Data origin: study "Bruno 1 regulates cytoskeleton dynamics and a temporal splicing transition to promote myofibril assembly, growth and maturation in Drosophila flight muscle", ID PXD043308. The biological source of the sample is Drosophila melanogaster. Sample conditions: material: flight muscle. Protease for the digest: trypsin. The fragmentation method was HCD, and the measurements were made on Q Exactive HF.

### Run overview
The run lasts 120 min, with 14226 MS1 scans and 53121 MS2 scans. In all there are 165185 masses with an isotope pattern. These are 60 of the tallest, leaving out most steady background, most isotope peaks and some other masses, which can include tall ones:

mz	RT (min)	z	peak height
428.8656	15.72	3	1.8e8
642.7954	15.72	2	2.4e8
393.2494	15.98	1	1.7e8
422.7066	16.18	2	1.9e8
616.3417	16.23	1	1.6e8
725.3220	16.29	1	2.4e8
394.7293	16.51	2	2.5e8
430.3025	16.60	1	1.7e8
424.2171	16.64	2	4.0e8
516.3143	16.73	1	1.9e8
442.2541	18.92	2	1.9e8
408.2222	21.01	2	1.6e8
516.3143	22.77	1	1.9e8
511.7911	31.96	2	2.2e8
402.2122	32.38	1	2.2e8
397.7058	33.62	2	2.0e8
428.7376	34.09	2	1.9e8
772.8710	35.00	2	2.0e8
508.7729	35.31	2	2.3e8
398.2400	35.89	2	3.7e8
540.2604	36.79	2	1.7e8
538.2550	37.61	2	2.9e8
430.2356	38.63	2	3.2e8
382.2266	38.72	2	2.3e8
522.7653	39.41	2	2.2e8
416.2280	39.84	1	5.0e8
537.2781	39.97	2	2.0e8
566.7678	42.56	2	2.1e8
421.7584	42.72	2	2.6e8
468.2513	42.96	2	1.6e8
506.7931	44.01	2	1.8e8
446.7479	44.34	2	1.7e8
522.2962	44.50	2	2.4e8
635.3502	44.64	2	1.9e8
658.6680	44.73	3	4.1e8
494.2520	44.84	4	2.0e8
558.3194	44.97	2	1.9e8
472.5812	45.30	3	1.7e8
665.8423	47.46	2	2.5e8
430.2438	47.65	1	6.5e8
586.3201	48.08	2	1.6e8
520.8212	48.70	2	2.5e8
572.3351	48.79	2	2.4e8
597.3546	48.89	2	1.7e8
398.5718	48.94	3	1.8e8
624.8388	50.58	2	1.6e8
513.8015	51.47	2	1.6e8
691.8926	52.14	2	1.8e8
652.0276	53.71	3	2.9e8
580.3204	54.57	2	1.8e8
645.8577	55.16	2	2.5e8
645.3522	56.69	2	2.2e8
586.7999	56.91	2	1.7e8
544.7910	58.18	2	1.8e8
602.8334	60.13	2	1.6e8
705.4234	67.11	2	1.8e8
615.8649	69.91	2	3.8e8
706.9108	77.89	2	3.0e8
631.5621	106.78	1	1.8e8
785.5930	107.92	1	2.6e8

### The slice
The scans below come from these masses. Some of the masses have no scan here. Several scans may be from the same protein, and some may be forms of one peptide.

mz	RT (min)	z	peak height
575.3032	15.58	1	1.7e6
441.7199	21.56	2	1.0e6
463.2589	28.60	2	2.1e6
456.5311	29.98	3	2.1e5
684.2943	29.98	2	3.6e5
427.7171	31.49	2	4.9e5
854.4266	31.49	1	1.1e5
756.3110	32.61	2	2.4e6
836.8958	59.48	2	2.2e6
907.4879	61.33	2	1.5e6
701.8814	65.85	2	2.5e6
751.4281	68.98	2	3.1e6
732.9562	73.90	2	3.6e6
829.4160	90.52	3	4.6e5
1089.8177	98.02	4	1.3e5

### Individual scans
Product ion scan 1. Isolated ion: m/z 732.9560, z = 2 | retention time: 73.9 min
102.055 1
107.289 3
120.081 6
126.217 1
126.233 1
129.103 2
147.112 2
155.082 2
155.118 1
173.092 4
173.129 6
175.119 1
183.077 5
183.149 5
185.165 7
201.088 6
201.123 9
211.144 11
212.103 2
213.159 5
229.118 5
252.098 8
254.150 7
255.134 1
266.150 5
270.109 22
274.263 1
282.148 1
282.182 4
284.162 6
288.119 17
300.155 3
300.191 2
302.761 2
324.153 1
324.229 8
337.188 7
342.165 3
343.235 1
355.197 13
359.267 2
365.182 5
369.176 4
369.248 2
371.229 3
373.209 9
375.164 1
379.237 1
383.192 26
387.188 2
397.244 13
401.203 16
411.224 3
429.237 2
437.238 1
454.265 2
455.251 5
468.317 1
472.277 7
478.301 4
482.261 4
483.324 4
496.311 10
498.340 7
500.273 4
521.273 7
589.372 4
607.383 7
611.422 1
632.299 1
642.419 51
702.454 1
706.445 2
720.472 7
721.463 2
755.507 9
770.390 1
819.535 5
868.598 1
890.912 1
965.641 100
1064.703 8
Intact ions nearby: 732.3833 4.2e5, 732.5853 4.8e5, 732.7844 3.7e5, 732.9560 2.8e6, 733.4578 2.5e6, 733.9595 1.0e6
Proposed sequence: EASLVPLIPSVLVK, probability 0.99
Peak labels: 102.06 is a1; 129.10 is y1-18; 147.11 is y1; 173.09 is a2; 173.13 is SL-28 internal; 183.08 is b2-18; 183.15 is PL-28 internal; 185.17 is LV-28 internal; 201.09 is b2; 201.12 is SL internal; 211.14 is PL internal; 213.16 is LV internal; 266.15 is PSV-18 internal; 270.11 is b3-18; 282.18 is SLV-18 internal; 284.16 is PSV internal; 288.12 is b3; 300.19 is SLV internal; 324.23 is PLI internal; 359.27 is y3; 369.25 is y7-18^2; 371.23 is ASLV internal; 373.21 is a4; 383.19 is b4-18; 397.24 is SLVP internal; 401.20 is b4; 472.28 is a5; 482.26 is b5-18; 483.32 is y9^2; 496.31 is PSVLV internal; 500.27 is b5; 607.38 is PLIPSV internal; 642.42 is y6; 755.51 is y7; 868.60 is y8; 965.64 is y9; 1064.70 is y10

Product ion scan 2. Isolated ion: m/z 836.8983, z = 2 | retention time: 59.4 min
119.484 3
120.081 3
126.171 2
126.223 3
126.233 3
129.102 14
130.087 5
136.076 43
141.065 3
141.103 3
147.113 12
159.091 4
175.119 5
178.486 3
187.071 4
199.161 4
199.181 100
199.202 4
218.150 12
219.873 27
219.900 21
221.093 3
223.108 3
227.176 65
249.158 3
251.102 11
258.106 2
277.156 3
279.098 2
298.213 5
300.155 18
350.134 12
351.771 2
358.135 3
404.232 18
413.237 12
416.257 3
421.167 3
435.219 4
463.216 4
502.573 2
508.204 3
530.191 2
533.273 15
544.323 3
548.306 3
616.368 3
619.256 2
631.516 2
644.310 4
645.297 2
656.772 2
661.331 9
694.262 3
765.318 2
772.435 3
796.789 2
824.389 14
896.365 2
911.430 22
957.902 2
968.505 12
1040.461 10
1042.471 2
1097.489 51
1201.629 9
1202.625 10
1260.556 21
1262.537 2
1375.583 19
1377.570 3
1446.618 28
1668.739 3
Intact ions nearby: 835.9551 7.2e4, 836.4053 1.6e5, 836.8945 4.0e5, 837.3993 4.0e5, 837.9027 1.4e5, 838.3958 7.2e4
Proposed sequence: LLADYGESYQEWAK, probability 0.99
Peak labels: 129.10 is y1-18; 130.09 is y1-17; 136.08 is immonium Y; 147.11 is y1; 159.09 is immonium W; 187.07 is AD internal; 199.18 is a2; 218.15 is y2; 221.09 is YG internal; 223.11 is SY-28 internal; 227.18 is b2; 251.10 is SY internal; 258.11 is QE internal; 279.10 is DY internal; 298.21 is b3; 300.16 is LAD internal; 350.13 is ADY internal; 404.23 is y3; 413.24 is b4; 463.22 is LADY internal; 508.20 is ESYQ internal; 533.27 is y4; 644.31 is y5-17; 661.33 is y5; 824.39 is y6; 911.43 is y7; 1040.46 is y8; 1097.49 is y9; 1260.56 is y10; 1375.58 is y11; 1446.62 is y12

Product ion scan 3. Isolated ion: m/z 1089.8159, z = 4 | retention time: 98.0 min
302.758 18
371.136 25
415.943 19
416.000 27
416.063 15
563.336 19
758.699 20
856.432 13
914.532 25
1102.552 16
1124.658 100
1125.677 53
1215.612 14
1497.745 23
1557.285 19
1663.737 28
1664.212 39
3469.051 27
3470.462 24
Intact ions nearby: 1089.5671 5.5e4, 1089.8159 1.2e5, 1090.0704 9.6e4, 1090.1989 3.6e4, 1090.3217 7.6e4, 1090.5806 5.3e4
Proposed sequence: no reliable match

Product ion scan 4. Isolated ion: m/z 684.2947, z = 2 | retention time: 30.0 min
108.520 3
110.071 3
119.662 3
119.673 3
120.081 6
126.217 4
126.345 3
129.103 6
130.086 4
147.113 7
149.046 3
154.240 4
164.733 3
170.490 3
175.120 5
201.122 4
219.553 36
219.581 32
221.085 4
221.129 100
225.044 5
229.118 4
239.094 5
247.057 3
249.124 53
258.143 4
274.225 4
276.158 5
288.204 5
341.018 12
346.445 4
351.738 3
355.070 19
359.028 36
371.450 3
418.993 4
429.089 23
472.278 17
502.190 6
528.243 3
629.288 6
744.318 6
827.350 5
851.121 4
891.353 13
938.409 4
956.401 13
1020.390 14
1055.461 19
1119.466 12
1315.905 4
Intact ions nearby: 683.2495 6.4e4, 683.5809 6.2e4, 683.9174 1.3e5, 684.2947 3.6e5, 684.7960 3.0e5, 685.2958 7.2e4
Proposed sequence: TFVEM(+15.99)DSHEEK, probability 0.99
Peak labels: 110.07 is immonium H; 120.08 is immonium F; 129.10 is y1-18; 130.09 is y1-17; 147.11 is y1; 201.12 is VE-28 internal; 221.13 is a2; 229.12 is VE internal; 249.12 is b2; 258.14 is y2-18; 276.16 is y2; 502.19 is y8-17^2; 629.29 is y5; 744.32 is y6; 827.35 is y7-64; 891.35 is y7; 956.40 is y8-64; 1020.39 is y8; 1055.46 is y9-64; 1119.47 is y9

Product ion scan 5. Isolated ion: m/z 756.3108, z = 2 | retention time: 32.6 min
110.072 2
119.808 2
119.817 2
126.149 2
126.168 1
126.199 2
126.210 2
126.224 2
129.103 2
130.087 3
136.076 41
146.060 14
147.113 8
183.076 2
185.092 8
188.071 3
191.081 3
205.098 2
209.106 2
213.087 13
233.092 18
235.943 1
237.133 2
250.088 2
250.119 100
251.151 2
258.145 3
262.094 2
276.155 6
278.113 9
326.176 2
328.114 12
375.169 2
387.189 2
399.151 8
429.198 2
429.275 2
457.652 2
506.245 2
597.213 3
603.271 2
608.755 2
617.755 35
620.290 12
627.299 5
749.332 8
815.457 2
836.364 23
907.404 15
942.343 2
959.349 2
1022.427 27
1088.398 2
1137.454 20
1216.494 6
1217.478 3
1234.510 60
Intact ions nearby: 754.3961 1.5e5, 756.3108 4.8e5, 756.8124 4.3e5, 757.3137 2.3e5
Proposed sequence: NYPDDASENTEEK, probability 0.99
Peak labels: 129.10 is y1-18; 130.09 is y1-17; 136.08 is immonium Y; 147.11 is y1; 185.09 is PD-28 internal; 213.09 is PD internal; 250.12 is a2; 258.15 is y2-18; 276.16 is y2; 278.11 is b2; 328.11 is PDD internal; 375.17 is b3; 387.19 is y3-18; 399.15 is PDDA internal; 506.25 is y4; 608.76 is y11-18^2; 617.76 is y11^2; 620.29 is y5; 749.33 is y6; 836.36 is y7; 907.40 is y8; 1022.43 is y9; 1137.45 is y10; 1216.49 is y11-18; 1217.48 is y11-17; 1234.51 is y11

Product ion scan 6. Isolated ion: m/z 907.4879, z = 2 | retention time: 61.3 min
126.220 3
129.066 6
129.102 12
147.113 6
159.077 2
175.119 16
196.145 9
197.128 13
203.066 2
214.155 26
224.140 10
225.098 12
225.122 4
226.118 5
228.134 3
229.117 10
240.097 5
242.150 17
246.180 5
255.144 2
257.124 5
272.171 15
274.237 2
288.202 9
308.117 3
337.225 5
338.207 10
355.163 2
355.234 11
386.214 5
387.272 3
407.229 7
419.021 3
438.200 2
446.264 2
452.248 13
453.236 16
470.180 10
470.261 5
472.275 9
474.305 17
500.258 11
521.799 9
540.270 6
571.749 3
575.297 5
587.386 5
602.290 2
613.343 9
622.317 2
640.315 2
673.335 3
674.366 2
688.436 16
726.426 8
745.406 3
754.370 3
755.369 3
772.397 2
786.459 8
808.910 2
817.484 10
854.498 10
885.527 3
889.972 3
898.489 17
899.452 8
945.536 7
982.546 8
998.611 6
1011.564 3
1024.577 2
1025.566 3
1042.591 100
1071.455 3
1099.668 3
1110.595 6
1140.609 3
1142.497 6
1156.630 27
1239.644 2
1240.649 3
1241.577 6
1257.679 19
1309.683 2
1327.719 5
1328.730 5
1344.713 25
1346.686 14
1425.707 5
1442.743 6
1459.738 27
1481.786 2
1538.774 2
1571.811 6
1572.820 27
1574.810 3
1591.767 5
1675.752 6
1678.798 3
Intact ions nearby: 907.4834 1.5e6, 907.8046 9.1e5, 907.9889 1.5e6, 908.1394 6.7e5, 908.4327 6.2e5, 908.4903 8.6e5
Proposed sequence: QLLDSTNPQETISVLR, probability 0.99
Peak labels: 175.12 is y1; 203.07 is DS internal; 214.16 is a2; 224.14 is b2-18; 225.12 is b2-17; 226.12 is PQ internal; 229.12 is LD internal; 242.15 is b2; 288.20 is y2; 337.23 is b3-18; 338.21 is b3-17; 355.16 is PQE internal; 355.23 is b3; 387.27 is y3; 452.25 is b4-18; 453.24 is b4-17; 470.26 is b4; 474.31 is y4; 521.80 is y9^2; 540.27 is b5-17; 587.39 is y5; 688.44 is y6; 754.37 is b7-18; 817.48 is y7; 898.49 is p-18^2; 945.54 is y8; 1024.58 is y9-18; 1025.57 is y9-17; 1042.59 is y9; 1156.63 is y10; 1240.65 is y11-17; 1257.68 is y11; 1344.71 is y12; 1459.74 is y13; 1572.82 is y14
Probably mixed in: HSMNPFDEIAVEEAVK, 2+, precursor 908.44. Ions: 147.11 is y1; 225.10 is b2; 246.18 is y2; 446.26 is y4; 470.18 is b4; 745.41 is y7; 1071.46 is b9; 1142.50 is b10; 1346.69 is y12; 1591.77 is y14; 1678.80 is y15

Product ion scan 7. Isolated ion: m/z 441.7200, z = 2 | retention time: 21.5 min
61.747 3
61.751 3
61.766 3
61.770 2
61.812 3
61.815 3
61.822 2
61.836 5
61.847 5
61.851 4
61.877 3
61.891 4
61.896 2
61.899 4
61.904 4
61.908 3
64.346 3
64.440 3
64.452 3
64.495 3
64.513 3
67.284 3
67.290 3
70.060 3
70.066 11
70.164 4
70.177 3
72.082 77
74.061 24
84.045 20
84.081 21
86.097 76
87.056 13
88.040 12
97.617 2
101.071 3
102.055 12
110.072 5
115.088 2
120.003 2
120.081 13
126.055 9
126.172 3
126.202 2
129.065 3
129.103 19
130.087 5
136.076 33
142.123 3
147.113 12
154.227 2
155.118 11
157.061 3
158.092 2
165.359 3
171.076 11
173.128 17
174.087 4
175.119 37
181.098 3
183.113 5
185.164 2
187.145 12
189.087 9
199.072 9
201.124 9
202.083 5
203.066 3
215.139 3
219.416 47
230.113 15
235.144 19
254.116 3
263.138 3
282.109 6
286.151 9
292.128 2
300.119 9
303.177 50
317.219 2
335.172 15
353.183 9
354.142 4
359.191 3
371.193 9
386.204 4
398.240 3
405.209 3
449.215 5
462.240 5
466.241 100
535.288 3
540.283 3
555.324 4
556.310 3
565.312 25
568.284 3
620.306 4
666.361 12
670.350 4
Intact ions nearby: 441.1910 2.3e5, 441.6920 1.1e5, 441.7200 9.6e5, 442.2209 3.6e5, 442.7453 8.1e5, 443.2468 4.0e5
Proposed sequence: ESTVYQR, probability 0.98
Peak labels: 72.08 is immonium V; 74.06 is immonium T; 84.05 is immonium E-18; 101.07 is immonium Q; 102.06 is a1; 136.08 is immonium Y; 158.09 is y1-17; 175.12 is y1; 189.09 is a2; 199.07 is b2-18; 286.15 is y2-17; 300.12 is b3-18; 303.18 is y2; 449.22 is y3-17; 466.24 is y3; 565.31 is y4; 666.36 is y5

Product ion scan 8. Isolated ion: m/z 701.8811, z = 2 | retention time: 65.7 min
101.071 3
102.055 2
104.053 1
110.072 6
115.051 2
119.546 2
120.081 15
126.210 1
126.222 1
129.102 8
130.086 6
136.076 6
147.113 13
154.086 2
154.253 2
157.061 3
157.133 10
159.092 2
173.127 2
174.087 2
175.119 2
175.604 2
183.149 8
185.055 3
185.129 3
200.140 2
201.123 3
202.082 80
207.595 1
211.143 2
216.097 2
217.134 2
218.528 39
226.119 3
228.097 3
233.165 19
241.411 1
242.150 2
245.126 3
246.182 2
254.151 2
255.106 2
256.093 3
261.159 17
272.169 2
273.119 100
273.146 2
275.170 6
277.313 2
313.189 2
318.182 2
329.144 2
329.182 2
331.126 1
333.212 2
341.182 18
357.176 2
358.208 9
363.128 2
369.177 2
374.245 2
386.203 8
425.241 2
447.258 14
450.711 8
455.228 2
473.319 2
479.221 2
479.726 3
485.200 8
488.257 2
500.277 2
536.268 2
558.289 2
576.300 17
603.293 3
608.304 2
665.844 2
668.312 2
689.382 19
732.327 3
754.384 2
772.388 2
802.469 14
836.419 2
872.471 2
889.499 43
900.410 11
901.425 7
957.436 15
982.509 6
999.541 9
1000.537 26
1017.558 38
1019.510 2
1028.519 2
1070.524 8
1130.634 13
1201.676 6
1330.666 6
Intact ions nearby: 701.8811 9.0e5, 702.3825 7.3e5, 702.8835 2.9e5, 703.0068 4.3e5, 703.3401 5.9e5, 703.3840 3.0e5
Proposed sequence: SNAIQSLLENSVK, probability 0.99
Peak labels: 101.07 is immonium Q; 102.06 is immonium E; 129.10 is y1-18; 130.09 is y1-17; 147.11 is y1; 157.13 is AI-28 internal; 173.13 is SL-28 internal; 174.09 is a2; 185.06 is b2-17; 185.13 is AI internal; 201.12 is SL internal; 202.08 is b2; 216.10 is QS internal; 242.15 is IQ internal; 245.13 is a3; 246.18 is y2; 255.11 is b3-18; 256.09 is b3-17; 273.12 is b3; 313.19 is AIQ internal; 329.18 is IQS internal; 331.13 is ENS internal; 333.21 is y3; 357.18 is LEN internal; 358.21 is a4; 369.18 is b4-17; 386.20 is b4; 447.26 is y4; 500.28 is y9-18^2; 558.29 is y5-18; 576.30 is y5; 689.38 is y6; 802.47 is y7; 872.47 is y8-17; 889.50 is y8; 999.54 is y9-18; 1000.54 is y9-17; 1017.56 is y9; 1130.63 is y10; 1201.68 is y11

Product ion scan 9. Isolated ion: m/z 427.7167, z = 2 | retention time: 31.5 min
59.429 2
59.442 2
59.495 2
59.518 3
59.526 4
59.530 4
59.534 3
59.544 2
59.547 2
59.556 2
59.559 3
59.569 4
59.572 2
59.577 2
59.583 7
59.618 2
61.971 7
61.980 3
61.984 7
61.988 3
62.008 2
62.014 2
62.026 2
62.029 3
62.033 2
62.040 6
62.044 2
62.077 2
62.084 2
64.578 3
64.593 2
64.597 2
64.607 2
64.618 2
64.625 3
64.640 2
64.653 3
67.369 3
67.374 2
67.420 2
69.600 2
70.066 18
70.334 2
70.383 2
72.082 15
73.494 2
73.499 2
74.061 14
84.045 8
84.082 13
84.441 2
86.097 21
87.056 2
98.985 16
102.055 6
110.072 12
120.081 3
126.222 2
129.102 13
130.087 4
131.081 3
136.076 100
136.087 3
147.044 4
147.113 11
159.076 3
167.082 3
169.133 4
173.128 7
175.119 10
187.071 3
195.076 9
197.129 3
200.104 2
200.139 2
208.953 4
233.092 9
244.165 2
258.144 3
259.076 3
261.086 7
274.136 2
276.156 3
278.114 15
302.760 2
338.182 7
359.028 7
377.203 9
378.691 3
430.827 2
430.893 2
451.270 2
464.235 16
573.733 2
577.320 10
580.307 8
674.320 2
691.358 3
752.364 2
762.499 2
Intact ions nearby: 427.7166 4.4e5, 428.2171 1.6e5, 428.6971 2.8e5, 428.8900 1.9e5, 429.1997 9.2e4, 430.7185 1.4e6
Proposed sequence: YNISTEK, probability 0.99
Peak labels: 74.06 is immonium T; 84.05 is immonium E-18; 84.08 is immonium K-17; 86.10 is immonium L/I; 87.06 is immonium N; 102.06 is immonium E; 129.10 is y1-18; 130.09 is y1-17; 136.08 is immonium Y; 147.11 is y1; 258.14 is y2-18; 261.09 is b2-17; 276.16 is y2; 278.11 is b2; 377.20 is y3; 464.24 is y4; 577.32 is y5; 691.36 is y6

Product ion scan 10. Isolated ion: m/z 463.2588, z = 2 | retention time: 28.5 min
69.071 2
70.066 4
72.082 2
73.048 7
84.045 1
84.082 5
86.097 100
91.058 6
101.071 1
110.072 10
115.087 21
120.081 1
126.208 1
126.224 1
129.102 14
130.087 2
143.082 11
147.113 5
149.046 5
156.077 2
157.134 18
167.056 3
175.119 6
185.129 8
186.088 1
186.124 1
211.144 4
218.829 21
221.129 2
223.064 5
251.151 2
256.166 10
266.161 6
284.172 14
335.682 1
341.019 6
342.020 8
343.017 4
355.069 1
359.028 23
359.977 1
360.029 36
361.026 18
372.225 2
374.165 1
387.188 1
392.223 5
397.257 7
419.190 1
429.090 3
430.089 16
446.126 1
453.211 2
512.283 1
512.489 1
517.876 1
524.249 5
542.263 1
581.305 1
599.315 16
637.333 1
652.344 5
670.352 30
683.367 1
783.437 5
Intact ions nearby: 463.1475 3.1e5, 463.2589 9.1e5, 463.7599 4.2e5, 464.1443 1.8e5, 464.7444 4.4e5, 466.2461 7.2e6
Proposed sequence: AAIASDIHK, probability 0.99
Peak labels: 84.08 is immonium K-17; 86.10 is immonium L/I; 110.07 is immonium H; 115.09 is a2; 129.10 is y1-18; 130.09 is y1-17; 143.08 is b2; 147.11 is y1; 157.13 is AI-28 internal; 185.13 is AI internal; 251.15 is IH internal; 256.17 is b3; 266.16 is y2-18; 284.17 is y2; 335.68 is y6^2; 387.19 is IASD internal; 392.22 is y7^2; 397.26 is y3; 453.21 is SDIH internal; 512.28 is y4; 581.31 is y5-18; 599.32 is y5; 652.34 is y6-18; 670.35 is y6; 783.44 is y7

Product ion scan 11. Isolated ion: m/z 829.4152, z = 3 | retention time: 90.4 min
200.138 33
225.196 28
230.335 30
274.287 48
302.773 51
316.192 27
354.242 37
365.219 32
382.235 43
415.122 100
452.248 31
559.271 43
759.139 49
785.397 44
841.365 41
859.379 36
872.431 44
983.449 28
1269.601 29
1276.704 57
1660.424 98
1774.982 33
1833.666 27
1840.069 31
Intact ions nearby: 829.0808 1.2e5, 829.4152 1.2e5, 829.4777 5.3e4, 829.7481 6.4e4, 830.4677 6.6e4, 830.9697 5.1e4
Proposed sequence: NLC(+57.02)NNELLESLALQSFWSFAK as its M+2 isotope, probability 0.55
Peak labels: 200.14 is a2; 365.22 is y3; 452.25 is y4; 785.40 is y6; 841.37 is b7-17; 872.43 is y7; 983.45 is y8-17

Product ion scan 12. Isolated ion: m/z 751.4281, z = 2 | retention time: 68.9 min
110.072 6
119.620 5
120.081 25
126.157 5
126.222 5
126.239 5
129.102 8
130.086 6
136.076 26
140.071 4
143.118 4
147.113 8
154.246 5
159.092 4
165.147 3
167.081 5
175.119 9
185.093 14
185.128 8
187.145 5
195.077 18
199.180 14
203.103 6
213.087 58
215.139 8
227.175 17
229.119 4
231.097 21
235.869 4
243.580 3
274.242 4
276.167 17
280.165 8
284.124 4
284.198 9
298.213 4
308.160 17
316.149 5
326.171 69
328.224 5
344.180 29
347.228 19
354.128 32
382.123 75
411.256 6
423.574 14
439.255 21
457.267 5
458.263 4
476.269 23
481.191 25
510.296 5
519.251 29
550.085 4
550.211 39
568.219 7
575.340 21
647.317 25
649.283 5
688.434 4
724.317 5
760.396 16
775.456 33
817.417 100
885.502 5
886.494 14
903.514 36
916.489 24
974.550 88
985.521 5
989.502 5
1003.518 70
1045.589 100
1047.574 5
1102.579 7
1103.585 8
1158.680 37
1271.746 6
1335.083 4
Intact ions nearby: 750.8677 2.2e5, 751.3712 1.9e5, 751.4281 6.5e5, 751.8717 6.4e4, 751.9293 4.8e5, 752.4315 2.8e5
Proposed sequence: ETLLAAQSIVESLK, probability 0.99
Peak labels: 129.10 is y1-18; 130.09 is y1-17; 147.11 is y1; 185.13 is LA internal; 187.15 is TL-28 internal; 199.18 is LL-28 internal; 203.10 is a2; 213.09 is b2-18; 215.14 is TL internal; 227.18 is LL internal; 229.12 is VE internal; 231.10 is b2; 298.21 is LLA internal; 316.15 is VES internal; 326.17 is b3-18; 328.22 is TLL internal; 344.18 is b3; 347.23 is y3; 439.26 is b4-18; 457.27 is b4; 458.26 is y4-18; 476.27 is y4; 510.30 is b5-18; 575.34 is y5; 688.43 is y6; 775.46 is y7; 885.50 is y8-18; 886.49 is y8-17; 903.51 is y8; 974.55 is y9; 1045.59 is y10; 1158.68 is y11; 1271.75 is y12

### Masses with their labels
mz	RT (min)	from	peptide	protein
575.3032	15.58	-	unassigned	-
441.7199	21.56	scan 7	ESTVYQR	a variant or close relative of Uncharacterized protein, isoform O (A0A0B4K897)
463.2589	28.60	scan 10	AAIASDIHK	deltaCOP
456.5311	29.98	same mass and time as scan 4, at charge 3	TFVEM(+15.99)DSHEEK	deltaCOP
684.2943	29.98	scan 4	TFVEM(+15.99)DSHEEK	deltaCOP
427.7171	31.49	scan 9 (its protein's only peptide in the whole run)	YNISTEK	RH63159p (F2FBA4) (rests on one peptide)
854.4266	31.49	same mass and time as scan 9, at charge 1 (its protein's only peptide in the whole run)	YNISTEK	RH63159p (F2FBA4) (rests on one peptide)
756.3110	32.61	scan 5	NYPDDASENTEEK	LD24471p (O77477)
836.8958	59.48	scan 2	LLADYGESYQEWAK	LD24471p (O77477)
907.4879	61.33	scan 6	QLLDSTNPQETISVLR	LD24471p (O77477)
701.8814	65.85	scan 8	SNAIQSLLENSVK	LD24471p (O77477)
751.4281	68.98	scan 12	ETLLAAQSIVESLK	LD24471p (O77477)
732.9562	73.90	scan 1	EASLVPLIPSVLVK	LD24471p (O77477)
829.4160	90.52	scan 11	NLC(+57.02)NNELLESLALQSFWSFAK as its M+2 isotope (uncertain)	LD24471p (O77477), if the peptide is right
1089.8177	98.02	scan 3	unassigned	-

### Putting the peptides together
- Scans 1, 2, 5, 6, 8 and 12: 6 peptides of LD24471p (LD24471, O77477). These scans cover residues 72-101, 191-203, 254-267, 288-300 and 310-323 of its 406 residues. Scan 11 may belong here too.
- Scans 4 and 10: 2 peptides of Coatomer subunit delta (deltaCOP, Q9W555). These scans cover residues 132-142 and 283-291 of its 532 residues.